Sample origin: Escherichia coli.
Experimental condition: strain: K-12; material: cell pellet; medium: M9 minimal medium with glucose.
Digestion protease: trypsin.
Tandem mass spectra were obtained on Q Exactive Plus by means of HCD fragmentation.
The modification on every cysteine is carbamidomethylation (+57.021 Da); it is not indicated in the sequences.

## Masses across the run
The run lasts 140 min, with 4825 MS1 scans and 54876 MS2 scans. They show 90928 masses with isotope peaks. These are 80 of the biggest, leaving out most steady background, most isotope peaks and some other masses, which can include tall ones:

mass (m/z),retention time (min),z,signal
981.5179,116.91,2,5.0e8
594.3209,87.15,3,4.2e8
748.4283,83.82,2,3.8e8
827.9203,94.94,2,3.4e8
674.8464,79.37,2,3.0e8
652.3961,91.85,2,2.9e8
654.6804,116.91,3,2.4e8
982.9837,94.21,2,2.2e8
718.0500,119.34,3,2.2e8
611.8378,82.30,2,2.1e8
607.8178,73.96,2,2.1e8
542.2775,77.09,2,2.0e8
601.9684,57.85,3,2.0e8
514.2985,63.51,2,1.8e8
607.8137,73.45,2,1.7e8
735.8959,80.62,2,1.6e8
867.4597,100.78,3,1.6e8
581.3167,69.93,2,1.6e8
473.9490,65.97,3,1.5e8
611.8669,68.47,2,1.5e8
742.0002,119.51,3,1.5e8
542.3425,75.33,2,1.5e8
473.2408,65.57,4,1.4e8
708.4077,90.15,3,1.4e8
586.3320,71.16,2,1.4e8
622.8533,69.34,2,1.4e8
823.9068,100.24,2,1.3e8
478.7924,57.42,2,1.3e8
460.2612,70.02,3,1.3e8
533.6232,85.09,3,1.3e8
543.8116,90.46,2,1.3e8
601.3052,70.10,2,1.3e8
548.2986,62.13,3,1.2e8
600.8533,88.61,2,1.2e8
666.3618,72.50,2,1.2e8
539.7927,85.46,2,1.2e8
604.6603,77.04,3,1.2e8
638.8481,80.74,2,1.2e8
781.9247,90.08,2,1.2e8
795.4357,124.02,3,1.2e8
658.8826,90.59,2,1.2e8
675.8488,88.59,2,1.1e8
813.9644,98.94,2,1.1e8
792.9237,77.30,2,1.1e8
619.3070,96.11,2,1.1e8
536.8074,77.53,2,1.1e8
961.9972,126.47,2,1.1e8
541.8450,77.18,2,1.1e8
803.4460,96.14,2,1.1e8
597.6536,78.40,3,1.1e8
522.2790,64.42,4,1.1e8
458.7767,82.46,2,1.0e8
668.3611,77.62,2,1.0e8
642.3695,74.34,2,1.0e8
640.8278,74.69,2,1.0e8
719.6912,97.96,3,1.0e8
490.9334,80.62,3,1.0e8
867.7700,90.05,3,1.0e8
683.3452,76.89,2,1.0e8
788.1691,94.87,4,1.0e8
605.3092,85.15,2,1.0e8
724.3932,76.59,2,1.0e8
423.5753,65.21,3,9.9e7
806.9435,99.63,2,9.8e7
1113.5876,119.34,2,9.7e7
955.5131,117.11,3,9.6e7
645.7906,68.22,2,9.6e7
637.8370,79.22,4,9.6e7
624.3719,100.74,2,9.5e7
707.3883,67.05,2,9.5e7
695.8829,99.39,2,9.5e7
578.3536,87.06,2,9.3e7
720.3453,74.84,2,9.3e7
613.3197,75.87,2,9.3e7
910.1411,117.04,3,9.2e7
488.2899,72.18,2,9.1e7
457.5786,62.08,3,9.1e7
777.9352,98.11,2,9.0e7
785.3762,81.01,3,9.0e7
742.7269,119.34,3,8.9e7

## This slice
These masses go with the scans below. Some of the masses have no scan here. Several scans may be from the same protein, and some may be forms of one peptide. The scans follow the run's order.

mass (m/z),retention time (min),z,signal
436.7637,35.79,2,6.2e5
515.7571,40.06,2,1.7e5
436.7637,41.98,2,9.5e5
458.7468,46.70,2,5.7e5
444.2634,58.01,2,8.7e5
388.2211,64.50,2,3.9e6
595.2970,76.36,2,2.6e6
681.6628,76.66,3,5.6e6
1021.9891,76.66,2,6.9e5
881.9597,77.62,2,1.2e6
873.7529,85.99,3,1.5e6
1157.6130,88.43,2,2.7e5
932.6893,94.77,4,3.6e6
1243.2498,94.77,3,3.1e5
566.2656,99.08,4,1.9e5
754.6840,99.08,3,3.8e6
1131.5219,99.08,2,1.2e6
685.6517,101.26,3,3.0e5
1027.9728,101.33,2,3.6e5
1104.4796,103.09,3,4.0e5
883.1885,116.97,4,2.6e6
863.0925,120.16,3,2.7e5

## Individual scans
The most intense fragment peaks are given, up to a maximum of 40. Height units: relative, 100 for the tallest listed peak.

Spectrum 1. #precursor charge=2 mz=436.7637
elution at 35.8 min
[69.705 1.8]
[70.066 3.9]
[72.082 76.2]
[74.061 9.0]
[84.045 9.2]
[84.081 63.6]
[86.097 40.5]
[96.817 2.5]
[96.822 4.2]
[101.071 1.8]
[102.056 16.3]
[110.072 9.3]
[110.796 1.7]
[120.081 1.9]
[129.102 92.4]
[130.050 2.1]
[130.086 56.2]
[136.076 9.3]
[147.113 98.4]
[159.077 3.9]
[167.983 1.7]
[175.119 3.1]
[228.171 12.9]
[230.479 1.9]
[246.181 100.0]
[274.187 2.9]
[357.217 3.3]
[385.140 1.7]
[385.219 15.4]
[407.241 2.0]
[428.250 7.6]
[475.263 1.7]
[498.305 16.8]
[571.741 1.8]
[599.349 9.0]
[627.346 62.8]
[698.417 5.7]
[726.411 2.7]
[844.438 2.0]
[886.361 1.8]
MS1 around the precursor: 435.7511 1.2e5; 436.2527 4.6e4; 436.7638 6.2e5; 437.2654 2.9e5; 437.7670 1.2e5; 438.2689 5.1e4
Candidates:
* RVEIEVK, probability 30%
* KN[Deamidated]IGVNVK, probability 5%
More than one peptide fits the precursor and some of the fragments.
Source protein: Outer membrane protein A (ompA, P0A911), if the peptide is right
Matched peaks for the leading candidate: immonium V = 72.08 | immonium E-H2O = 84.05 | immonium K-NH3 = 84.08 | immonium L/I = 86.10 | immonium E = 102.06 | y1-H2O+ = 129.10 | y1-NH3+ = 130.09 | y1+ = 147.11 | y2-H2O+ = 228.17 | y2+ = 246.18 | y3-H2O+ = 357.22 | b3+ = 385.22 | prec-NH3++ = 428.25 | b4+ = 498.31 | a5+ = 599.35 | b5+ = 627.35 | a6+ = 698.42 | b6+ = 726.41

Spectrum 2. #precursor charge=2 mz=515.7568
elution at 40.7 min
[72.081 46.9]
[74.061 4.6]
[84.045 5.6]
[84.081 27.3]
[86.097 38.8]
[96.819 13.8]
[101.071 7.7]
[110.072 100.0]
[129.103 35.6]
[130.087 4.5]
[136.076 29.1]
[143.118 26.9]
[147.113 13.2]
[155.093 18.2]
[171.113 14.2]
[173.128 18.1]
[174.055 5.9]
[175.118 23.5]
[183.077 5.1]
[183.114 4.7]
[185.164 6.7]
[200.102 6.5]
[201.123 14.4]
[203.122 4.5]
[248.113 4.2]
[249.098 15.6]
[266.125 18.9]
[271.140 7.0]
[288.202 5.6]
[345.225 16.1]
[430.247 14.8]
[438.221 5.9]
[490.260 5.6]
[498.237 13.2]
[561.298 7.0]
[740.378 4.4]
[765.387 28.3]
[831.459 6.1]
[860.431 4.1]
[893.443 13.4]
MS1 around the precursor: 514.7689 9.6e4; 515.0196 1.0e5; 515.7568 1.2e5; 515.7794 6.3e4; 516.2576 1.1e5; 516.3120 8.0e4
Candidates:
* HQGTFDVAR, probability 98%
Source protein: Periplasmic oligopeptide-binding protein OppA (oppA, P23843)
Matched peaks: immonium V = 72.08 | immonium T = 74.06 | immonium Q-NH3 = 84.05 | immonium Q = 101.07 | immonium H = 110.07 | VA-CO internal = 143.12 | VA internal = 171.11 | y1+ = 175.12 | b2-H2O+ = 248.11 | b2-NH3+ = 249.10 | b2+ = 266.13 | y3+ = 345.23 | y8-H2O++ = 438.22 | y7+ = 765.39 | y8+ = 893.44

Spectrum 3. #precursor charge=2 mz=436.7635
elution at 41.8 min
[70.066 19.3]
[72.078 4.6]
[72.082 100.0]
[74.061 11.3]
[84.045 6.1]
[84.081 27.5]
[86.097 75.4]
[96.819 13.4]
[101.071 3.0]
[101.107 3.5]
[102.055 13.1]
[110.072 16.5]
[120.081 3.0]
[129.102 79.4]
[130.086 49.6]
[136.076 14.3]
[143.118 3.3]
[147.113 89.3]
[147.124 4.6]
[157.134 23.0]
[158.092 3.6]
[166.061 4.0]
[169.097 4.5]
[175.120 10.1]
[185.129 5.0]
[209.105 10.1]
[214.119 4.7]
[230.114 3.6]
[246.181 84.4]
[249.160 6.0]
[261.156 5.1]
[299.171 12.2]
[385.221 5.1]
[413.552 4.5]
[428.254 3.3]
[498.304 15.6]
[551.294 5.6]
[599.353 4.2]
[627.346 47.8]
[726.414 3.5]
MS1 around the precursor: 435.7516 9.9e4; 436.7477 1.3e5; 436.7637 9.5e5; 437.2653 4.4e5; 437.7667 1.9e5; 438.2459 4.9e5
Candidates: no reliable match

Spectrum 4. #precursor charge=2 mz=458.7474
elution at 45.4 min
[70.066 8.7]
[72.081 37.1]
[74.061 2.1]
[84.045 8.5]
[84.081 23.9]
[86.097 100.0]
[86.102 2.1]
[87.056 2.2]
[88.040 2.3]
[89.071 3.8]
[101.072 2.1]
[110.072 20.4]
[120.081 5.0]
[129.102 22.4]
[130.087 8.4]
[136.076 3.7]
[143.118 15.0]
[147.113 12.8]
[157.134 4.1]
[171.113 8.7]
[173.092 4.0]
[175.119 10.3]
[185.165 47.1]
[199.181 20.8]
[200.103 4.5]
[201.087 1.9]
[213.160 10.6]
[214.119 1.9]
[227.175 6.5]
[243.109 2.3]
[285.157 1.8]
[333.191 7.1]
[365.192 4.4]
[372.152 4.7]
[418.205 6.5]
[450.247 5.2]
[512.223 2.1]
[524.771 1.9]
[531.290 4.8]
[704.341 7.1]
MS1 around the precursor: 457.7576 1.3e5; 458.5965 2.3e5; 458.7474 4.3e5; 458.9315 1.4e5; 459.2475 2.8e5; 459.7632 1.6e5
Candidates: no peptide assigned

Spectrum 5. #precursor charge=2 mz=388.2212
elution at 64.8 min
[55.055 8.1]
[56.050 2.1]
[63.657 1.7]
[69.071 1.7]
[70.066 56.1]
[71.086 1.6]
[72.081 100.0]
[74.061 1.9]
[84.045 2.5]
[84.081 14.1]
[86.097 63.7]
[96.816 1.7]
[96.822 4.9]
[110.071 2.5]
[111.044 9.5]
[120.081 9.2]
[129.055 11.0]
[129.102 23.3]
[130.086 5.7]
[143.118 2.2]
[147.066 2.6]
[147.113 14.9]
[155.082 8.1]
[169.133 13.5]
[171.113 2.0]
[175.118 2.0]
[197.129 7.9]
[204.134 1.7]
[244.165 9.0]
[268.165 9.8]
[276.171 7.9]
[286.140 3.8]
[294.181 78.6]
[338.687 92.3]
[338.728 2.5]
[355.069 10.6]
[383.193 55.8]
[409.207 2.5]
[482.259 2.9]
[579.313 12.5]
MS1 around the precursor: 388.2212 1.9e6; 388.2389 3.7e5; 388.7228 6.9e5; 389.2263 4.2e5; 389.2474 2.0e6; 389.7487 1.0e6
Candidates:
* VPGLDFK, probability 99%
Source protein: Bifunctional purine biosynthesis protein PurH (purH, Q8X611)
Matched peaks: immonium P = 70.07 | immonium V = 72.08 | immonium K-NH3 = 84.08 | immonium L/I = 86.10 | immonium F = 120.08 | y1-H2O+ = 129.10 | y1-NH3+ = 130.09 | GL-CO internal = 143.12 | y1+ = 147.11 | PG internal = 155.08 | a2+ = 169.13 | GL internal = 171.11 | b2+ = 197.13 | PGL internal = 268.17 | y2-H2O+ = 276.17 | GLD internal = 286.14 | y2+ = 294.18 | y6++ = 338.69 | PGLD internal = 383.19 | y3+ = 409.21 | b5+ = 482.26 | y5+ = 579.31

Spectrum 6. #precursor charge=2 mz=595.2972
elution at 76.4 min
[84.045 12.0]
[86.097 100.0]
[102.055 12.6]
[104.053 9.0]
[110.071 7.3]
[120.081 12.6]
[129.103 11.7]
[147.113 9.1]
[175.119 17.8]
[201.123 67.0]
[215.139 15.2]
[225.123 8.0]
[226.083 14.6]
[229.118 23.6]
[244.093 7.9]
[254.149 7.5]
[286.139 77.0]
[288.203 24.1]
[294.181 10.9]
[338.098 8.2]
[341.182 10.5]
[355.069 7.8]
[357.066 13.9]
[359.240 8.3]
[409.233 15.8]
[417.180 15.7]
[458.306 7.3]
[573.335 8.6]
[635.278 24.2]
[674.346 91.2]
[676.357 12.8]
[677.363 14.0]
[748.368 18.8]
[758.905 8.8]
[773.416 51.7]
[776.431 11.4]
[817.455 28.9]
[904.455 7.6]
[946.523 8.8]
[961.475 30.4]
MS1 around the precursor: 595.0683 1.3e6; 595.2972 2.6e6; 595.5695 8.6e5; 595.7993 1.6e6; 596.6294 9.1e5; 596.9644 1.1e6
Candidates:
* DLGMVGAEELR, probability 99%
Source protein: Bifunctional purine biosynthesis protein PurH (purH, Q8X611)
Matched peaks: immonium E-H2O = 84.05 | immonium L/I = 86.10 | immonium E = 102.06 | immonium M = 104.05 | y1+ = 175.12 | a2+ = 201.12 | b2+ = 229.12 | b3+ = 286.14 | y2+ = 288.20 | b4+ = 417.18 | y6+ = 674.35 | y7+ = 773.42 | y8+ = 904.46 | y9+ = 961.48

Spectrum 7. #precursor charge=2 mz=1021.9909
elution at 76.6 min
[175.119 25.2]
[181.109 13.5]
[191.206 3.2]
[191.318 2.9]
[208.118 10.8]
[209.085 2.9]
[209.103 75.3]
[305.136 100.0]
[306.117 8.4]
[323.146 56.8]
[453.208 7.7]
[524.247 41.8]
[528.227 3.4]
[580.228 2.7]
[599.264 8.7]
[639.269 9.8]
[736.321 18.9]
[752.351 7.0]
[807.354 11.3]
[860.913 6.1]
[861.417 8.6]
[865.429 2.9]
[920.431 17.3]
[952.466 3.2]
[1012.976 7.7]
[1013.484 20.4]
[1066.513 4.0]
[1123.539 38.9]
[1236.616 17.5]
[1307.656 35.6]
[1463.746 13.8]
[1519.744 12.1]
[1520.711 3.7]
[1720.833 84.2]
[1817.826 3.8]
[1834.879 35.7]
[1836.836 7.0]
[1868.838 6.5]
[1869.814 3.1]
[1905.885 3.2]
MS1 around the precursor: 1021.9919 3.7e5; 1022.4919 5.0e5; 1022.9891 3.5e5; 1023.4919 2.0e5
Candidates:
* HANPCGVAIGNSILDAYDR, probability 99%
Source protein: Bifunctional purine biosynthesis protein PurH (purH, Q8X611)
Matched peaks: y1+ = 175.12 | a2+ = 181.11 | b2+ = 209.10 | b3-H2O+ = 305.14 | b3-NH3+ = 306.12 | b3+ = 323.15 | y3+ = 453.21 | y4+ = 524.25 | b5+ = 580.23 | y5+ = 639.27 | b7+ = 736.32 | y6+ = 752.35 | b8+ = 807.35 | y16++ = 860.91 | y16++ 13C = 861.42 | y7+ = 865.43 | b9+ = 920.43 | y8+ = 952.47 | prec-H2O++ = 1012.98 | prec-NH3++ = 1013.48 | y9+ = 1066.51 | y10+ = 1123.54 | y11+ = 1236.62 | y12+ = 1307.66 | y14+ = 1463.75 | b15+ = 1519.74 | y16+ = 1720.83 | y17-NH3+ = 1817.83 | y17+ = 1834.88 | b18+ = 1868.84 | y18+ = 1905.89

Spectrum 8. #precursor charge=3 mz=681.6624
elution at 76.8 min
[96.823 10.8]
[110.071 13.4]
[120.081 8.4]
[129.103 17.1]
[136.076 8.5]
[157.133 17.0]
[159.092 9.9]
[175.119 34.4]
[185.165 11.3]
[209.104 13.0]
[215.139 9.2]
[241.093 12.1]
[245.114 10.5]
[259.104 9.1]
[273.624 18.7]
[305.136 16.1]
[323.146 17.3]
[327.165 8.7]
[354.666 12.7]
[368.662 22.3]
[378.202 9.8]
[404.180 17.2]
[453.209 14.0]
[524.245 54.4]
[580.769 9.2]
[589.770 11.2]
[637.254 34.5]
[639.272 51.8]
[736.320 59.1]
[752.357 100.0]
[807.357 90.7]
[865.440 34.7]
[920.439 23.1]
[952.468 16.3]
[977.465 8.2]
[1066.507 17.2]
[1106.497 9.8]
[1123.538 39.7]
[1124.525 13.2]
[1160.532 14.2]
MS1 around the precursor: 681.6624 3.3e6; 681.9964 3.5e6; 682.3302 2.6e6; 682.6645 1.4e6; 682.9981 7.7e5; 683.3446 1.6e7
The same neutral mass as scan 7, in a different charge state and at about the same time. The peaks in common include scan 7's y3+, y4+, y5+, y6+, y7+, y8+, y9+ and y10+.
Candidates:
* HANPCGVAIGNSILDAYDR, probability 99%
Source protein: Bifunctional purine biosynthesis protein PurH (purH, Q8X611)
Matched peaks: immonium H = 110.07 | immonium Y = 136.08 | y1+ = 175.12 | b2+ = 209.10 | GNS-H2O internal = 241.09 | GNS internal = 259.10 | b3-H2O+ = 305.14 | b3+ = 323.15 | b7++ = 368.66 | b8++ = 404.18 | y3+ = 453.21 | y4+ = 524.25 | b12-H2O++ = 580.77 | b12++ = 589.77 | b6+ = 637.25 | y5+ = 639.27 | b7+ = 736.32 | y6+ = 752.36 | b8+ = 807.36 | y7+ = 865.44 | b9+ = 920.44 | y8+ = 952.47 | b10+ = 977.47 | y9+ = 1066.51 | y10+ = 1123.54 | b12-H2O+ = 1160.53

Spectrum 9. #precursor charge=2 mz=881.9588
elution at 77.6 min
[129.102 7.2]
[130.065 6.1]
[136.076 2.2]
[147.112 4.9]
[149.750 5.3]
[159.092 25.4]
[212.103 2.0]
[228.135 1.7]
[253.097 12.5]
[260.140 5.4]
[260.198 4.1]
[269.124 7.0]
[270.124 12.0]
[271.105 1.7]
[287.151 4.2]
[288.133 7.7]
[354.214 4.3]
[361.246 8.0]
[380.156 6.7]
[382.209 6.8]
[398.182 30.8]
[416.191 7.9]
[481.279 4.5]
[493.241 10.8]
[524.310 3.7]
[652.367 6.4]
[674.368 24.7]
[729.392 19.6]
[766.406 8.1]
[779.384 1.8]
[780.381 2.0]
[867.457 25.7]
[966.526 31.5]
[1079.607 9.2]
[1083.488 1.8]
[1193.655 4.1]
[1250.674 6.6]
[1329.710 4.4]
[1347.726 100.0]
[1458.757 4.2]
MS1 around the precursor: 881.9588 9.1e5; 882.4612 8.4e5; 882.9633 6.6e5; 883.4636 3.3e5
Candidates:
* WTQPGNIVTNGAYTLK, probability 99%
Source protein: Periplasmic oligopeptide-binding protein OppA (oppA, P23843)
Matched peaks: y1-H2O+ = 129.10 | immonium Y = 136.08 | y1+ = 147.11 | immonium W = 159.09 | NI internal = 228.14 | a2+ = 260.14 | y2+ = 260.20 | PGN internal = 269.12 | b2-H2O+ = 270.12 | b2+ = 288.13 | y3+ = 361.25 | PGNI internal = 382.21 | b3-H2O+ = 398.18 | b3+ = 416.19 | PGNIV internal = 481.28 | y4+ = 524.31 | y6+ = 652.37 | y13++ = 674.37 | y14-H2O++ = 729.39 | y7+ = 766.41 | b7-H2O+ = 779.38 | b7-NH3+ = 780.38 | y8+ = 867.46 | y9+ = 966.53 | y10+ = 1079.61 | y11+ = 1193.66 | y12+ = 1250.67 | y13-H2O+ = 1329.71 | y13+ = 1347.73 | y14-NH3+ = 1458.76

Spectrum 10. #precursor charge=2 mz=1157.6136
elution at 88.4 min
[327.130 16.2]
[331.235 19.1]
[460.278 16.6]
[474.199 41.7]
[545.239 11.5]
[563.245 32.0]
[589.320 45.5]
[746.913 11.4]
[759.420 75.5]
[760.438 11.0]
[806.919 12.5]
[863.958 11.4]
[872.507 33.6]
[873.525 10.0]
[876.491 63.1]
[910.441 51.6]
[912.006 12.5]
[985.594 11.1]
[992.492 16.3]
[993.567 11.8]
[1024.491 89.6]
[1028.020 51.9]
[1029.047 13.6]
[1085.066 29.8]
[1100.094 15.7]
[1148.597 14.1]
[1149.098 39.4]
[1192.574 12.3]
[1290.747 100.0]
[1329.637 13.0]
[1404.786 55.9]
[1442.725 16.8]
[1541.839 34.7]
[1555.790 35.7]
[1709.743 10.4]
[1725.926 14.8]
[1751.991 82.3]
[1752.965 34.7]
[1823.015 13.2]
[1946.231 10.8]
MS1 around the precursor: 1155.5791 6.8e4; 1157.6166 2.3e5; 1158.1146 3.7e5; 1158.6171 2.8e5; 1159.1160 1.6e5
Candidates:
* DAASFAPLHNPAHLIGIEEALK, probability 99%
Source protein: Acetate kinase (ackA, P0A6A5)
Matched peaks: b4-H2O+ = 327.13 | y3+ = 331.24 | y4+ = 460.28 | b5-H2O+ = 474.20 | b6-H2O+ = 545.24 | b6+ = 563.25 | y5+ = 589.32 | y7+ = 759.42 | b16++ = 806.92 | y8+ = 872.51 | y16++ = 876.49 | b9+ = 910.44 | y17++ = 912.01 | y9+ = 985.59 | b19++ = 992.49 | b10+ = 1024.49 | b20++ = 1028.02 | y19++ = 1029.05 | y21++ = 1100.09 | prec-H2O++ = 1148.60 | prec-NH3++ = 1149.10 | b12+ = 1192.57 | y12+ = 1290.75 | b13+ = 1329.64 | y13+ = 1404.79 | b14+ = 1442.73 | y14+ = 1541.84 | b15+ = 1555.79 | b17+ = 1725.93 | y16+ = 1751.99 | y17+ = 1823.02

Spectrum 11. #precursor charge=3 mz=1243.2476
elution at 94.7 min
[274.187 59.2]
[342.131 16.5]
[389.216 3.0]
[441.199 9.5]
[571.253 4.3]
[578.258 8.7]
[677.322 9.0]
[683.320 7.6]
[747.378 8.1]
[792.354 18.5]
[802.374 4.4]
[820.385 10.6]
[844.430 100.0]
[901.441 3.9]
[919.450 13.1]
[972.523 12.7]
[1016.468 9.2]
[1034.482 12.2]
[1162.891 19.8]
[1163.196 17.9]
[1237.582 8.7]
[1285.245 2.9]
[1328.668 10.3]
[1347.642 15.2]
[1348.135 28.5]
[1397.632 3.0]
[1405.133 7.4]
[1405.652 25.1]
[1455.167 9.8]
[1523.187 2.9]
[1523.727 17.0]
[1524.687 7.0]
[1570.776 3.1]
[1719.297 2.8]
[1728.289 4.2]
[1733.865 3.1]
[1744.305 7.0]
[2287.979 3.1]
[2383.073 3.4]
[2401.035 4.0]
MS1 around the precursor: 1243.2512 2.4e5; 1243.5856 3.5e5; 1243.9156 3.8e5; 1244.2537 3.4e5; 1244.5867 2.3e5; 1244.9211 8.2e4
Candidates:
* EIPDEVHVDPYLCTYYYEINNQKPPFNDVR, probability 90%
Source protein: Periplasmic oligopeptide-binding protein OppA (oppA, P23843)
Matched peaks: y2+ = 274.19 | PDE internal = 342.13 | y3+ = 389.22 | PDEV internal = 441.20 | PPFND internal = 571.25 | PDEVH internal = 578.26 | PDEVHV internal = 677.32 | b6+ = 683.32 | y6+ = 747.38 | b7-H2O+ = 802.37 | b7+ = 820.39 | y7+ = 844.43 | b8-H2O+ = 901.44 | b8+ = 919.45 | y8+ = 972.52 | b9-H2O+ = 1016.47 | b9+ = 1034.48 | prec-NH3+++ = 1237.58 | y11+ = 1328.67 | y21++ = 1347.64 | y21++ 13C = 1348.14 | y22++ = 1405.13 | y24++ = 1523.19 | y13+ = 1570.78 | b28-NH3++ = 1719.30 | y14+ = 1733.87

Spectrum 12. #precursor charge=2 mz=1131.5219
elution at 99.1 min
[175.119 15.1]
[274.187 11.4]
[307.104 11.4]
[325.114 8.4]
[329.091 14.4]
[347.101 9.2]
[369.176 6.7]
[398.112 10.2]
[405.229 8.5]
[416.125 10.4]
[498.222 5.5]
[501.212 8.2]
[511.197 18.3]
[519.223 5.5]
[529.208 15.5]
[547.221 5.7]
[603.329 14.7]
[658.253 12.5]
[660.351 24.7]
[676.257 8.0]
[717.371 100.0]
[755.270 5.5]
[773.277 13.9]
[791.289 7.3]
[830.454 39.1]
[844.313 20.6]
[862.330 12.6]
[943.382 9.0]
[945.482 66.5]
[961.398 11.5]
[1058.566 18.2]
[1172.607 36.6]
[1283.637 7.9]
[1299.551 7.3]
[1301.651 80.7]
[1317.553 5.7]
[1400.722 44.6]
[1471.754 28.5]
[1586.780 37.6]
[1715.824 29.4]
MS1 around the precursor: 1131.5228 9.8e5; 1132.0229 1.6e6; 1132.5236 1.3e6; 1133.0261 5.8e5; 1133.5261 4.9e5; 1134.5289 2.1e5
Candidates:
* EGCSLEDAVENIDIGGPTMVR, probability 99%
Source protein: Bifunctional purine biosynthesis protein PurH (purH, Q8X611)
Matched peaks: y1+ = 175.12 | y2+ = 274.19 | b3-H2O+ = 329.09 | b3+ = 347.10 | y3+ = 405.23 | b4-H2O+ = 416.13 | a5+ = 519.22 | b5-H2O+ = 529.21 | b5+ = 547.22 | y5+ = 603.33 | b6-H2O+ = 658.25 | y6+ = 660.35 | b6+ = 676.26 | y7+ = 717.37 | b7-H2O+ = 773.28 | b7+ = 791.29 | y8+ = 830.45 | b8-H2O+ = 844.31 | b8+ = 862.33 | b9-H2O+ = 943.38 | y9+ = 945.48 | b9+ = 961.40 | y10+ = 1058.57 | y11+ = 1172.61 | y12-H2O+ = 1283.64 | b12-H2O+ = 1299.55 | y12+ = 1301.65 | b12+ = 1317.55 | y13+ = 1400.72 | y14+ = 1471.75 | y15+ = 1586.78 | y16+ = 1715.82

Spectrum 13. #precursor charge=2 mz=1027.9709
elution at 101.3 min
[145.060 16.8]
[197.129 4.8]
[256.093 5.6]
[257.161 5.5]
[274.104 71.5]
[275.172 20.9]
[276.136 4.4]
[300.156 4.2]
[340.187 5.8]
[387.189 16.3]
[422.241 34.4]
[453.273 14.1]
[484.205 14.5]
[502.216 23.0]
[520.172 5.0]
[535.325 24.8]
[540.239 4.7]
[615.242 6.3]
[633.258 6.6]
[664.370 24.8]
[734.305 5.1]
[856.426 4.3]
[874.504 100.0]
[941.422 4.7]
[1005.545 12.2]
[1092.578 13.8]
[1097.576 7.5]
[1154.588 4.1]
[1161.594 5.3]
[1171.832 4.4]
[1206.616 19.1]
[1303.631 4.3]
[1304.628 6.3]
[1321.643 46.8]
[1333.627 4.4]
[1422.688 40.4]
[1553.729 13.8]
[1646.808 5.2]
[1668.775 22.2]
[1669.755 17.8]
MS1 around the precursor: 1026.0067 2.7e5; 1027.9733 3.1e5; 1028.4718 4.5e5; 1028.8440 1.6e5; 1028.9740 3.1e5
Candidates:
* SGEIDMTN[Deamidated]NSMPIELFQK, probability 95%
Source protein: Periplasmic oligopeptide-binding protein OppA (oppA, P23843)
Matched peaks: b2+ = 145.06 | b3-H2O+ = 256.09 | y2-H2O+ = 257.16 | b3+ = 274.10 | y2+ = 275.17 | FQ internal = 276.14 | GEI internal = 300.16 | PIE internal = 340.19 | b4+ = 387.19 | y3+ = 422.24 | PIEL internal = 453.27 | b5-H2O+ = 484.21 | b5+ = 502.22 | y4+ = 535.33 | b6-H2O+ = 615.24 | b6+ = 633.26 | y5+ = 664.37 | b7+ = 734.31 | y7+ = 874.50 | y8+ = 1005.55 | y9+ = 1092.58 | y10+ = 1206.62 | y11-H2O+ = 1303.63 | y11-NH3+ = 1304.63 | y11+ = 1321.64 | y12+ = 1422.69 | y13+ = 1553.73 | y14+ = 1668.78

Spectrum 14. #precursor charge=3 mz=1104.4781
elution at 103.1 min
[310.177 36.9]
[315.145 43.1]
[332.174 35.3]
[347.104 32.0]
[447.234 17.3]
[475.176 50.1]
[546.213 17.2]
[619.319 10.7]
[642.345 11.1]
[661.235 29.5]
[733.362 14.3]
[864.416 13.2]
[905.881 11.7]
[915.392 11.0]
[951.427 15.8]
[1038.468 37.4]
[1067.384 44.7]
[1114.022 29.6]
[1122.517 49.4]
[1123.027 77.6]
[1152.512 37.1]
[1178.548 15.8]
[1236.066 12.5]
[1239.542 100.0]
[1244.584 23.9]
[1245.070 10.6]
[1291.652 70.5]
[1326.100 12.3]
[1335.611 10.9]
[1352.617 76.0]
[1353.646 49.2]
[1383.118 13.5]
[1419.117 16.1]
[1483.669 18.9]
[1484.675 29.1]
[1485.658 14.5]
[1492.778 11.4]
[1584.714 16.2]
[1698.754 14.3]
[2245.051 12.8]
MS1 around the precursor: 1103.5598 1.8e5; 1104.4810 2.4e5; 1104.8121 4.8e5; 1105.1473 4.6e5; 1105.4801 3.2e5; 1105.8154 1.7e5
Candidates:
* AGWCADYNEPTSFLNTMLSNSSMNTAHYK at M+1, probability 80%
Source protein: Periplasmic oligopeptide-binding protein OppA (oppA, P23843), if the peptide is right
Matched peaks: y2+ = 310.18 | b3+ = 315.15 | CAD internal = 347.10 | y3+ = 447.23 | b4+ = 475.18 | b5+ = 546.21 | y5+ = 619.32 | b6+ = 661.24 | y6+ = 733.36 | y8+ = 951.43 | y9+ = 1038.47 | b9+ = 1067.38 | y20-NH3++ = 1114.02 | y20++ = 1122.52 | y20++ 13C = 1123.03 | y10+ = 1152.51 | y11+ = 1239.54 | y12-NH3+ = 1335.61 | y12+ = 1352.62 | y24++ = 1383.12 | y13+ = 1483.67 | y13+ 13C = 1484.68 | y14+ = 1584.71 | y15+ = 1698.75

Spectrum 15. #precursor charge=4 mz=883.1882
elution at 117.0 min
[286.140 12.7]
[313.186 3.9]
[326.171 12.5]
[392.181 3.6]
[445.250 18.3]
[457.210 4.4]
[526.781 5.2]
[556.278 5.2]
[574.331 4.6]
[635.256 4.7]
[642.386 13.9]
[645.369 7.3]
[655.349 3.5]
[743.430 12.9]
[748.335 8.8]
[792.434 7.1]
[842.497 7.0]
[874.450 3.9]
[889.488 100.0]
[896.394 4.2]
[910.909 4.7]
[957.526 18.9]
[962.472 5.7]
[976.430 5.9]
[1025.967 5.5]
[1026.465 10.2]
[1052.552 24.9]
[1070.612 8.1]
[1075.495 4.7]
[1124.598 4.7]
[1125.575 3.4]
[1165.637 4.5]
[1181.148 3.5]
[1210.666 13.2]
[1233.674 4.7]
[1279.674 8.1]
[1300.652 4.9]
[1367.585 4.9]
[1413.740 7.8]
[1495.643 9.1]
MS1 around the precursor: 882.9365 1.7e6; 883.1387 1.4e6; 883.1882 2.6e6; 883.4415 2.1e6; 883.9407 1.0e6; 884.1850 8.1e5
Candidates:
* GQDDAIMEEHQIQPIDMVVVNLYPFAQTVAR at M+2, probability 90%
Source protein: Bifunctional purine biosynthesis protein PurH (purH, Q8X611)
Matched peaks: VVN internal = 313.19 | PID internal = 326.17 | y8++ = 445.25 | PIDM internal = 457.21 | y9++ = 526.78 | PIDMV internal = 556.28 | y5+ = 574.33 | y6+ = 645.37 | PIDMVV internal = 655.35 | b13++ = 748.34 | y7+ = 792.43 | y8+ = 889.49 | b16++ = 910.91 | b17++ = 976.43 | b18++ = 1025.97 | b18++ 13C = 1026.47 | y9+ = 1052.55 | b19++ = 1075.50 | y10+ = 1165.64 | y11+ = 1279.67 | b12+ = 1367.59 | b13+ = 1495.64

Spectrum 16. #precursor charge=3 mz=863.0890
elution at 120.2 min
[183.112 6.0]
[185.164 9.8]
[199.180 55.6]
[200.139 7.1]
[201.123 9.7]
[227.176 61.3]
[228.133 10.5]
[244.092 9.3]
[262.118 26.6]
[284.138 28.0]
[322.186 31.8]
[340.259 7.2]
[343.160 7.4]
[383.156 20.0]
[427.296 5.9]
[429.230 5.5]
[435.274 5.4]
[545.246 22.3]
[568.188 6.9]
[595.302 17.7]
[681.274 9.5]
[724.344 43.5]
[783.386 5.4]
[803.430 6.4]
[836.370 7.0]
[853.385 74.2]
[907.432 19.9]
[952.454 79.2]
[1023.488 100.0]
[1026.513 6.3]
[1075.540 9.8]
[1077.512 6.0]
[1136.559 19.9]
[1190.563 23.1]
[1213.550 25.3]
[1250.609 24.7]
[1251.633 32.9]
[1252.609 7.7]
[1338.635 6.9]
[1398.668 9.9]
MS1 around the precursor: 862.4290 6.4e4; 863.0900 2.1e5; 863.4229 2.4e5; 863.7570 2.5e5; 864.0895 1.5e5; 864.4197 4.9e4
Candidates:
* LLISDSYDPWFNLAVEECIFR, probability 99%
Source protein: Lipoate-protein ligase A (lplA, P32099)
Matched peaks: IS-H2O internal = 183.11 | a2+ = 199.18 | NL-CO internal = 200.14 | IS internal = 201.12 | b2+ = 227.18 | NL internal = 228.13 | FN internal = 262.12 | PW internal = 284.14 | y2+ = 322.19 | b3+ = 340.26 | b4+ = 427.30 | LISD internal = 429.23 | y3+ = 435.27 | PWFN internal = 545.25 | y4+ = 595.30 | y5+ = 724.34 | y12-H2O++ = 783.39 | y6-NH3+ = 836.37 | y6+ = 853.39 | b8+ = 907.43 | y7+ = 952.45 | y8+ = 1023.49 | y9+ = 1136.56 | b10+ = 1190.56 | y10+ = 1250.61

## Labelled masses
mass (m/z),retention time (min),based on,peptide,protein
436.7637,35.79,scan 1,RVEIEVK (only a guess),"ompA, if the peptide is right"
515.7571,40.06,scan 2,HQGTFDVAR,oppA
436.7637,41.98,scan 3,unknown,-
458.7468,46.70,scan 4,unknown,-
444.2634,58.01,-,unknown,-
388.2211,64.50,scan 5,VPGLDFK,purH
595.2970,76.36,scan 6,DLGMVGAEELR,purH
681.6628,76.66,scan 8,HANPCGVAIGNSILDAYDR,purH
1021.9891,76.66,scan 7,HANPCGVAIGNSILDAYDR,purH
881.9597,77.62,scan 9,WTQPGNIVTNGAYTLK,oppA
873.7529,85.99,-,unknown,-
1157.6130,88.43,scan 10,DAASFAPLHNPAHLIGIEEALK,ackA
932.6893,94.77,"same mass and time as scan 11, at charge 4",EIPDEVHVDPYLCTYYYEINNQKPPFNDVR,oppA
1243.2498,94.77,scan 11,EIPDEVHVDPYLCTYYYEINNQKPPFNDVR,oppA
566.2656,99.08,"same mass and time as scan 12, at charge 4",EGCSLEDAVENIDIGGPTMVR,purH
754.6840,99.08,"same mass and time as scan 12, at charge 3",EGCSLEDAVENIDIGGPTMVR,purH
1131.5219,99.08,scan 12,EGCSLEDAVENIDIGGPTMVR,purH
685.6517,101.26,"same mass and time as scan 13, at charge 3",SGEIDMTN[Deamidated]NSMPIELFQK,oppA
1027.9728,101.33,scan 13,SGEIDMTN[Deamidated]NSMPIELFQK,oppA
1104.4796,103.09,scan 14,AGWCADYNEPTSFLNTMLSNSSMNTAHYK at M+1 (uncertain),"oppA, if the peptide is right"
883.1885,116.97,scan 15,GQDDAIMEEHQIQPIDMVVVNLYPFAQTVAR at M+2,purH
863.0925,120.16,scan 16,LLISDSYDPWFNLAVEECIFR,lplA

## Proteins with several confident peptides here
- Scans 2, 9, 11 and 13: 4 peptides of Periplasmic oligopeptide-binding protein OppA (oppA, P23843). These scans cover residues 205-220, 264-281, 285-314 and 431-439 of its 543 residues. Scan 14 may belong here too.
- Scans 5, 6, 7, 8, 12 and 15: 5 peptides of Bifunctional purine biosynthesis protein PurH (purH, Q8X611). These scans cover residues 84-135, 288-306, 374-380 and 392-402 of its 529 residues.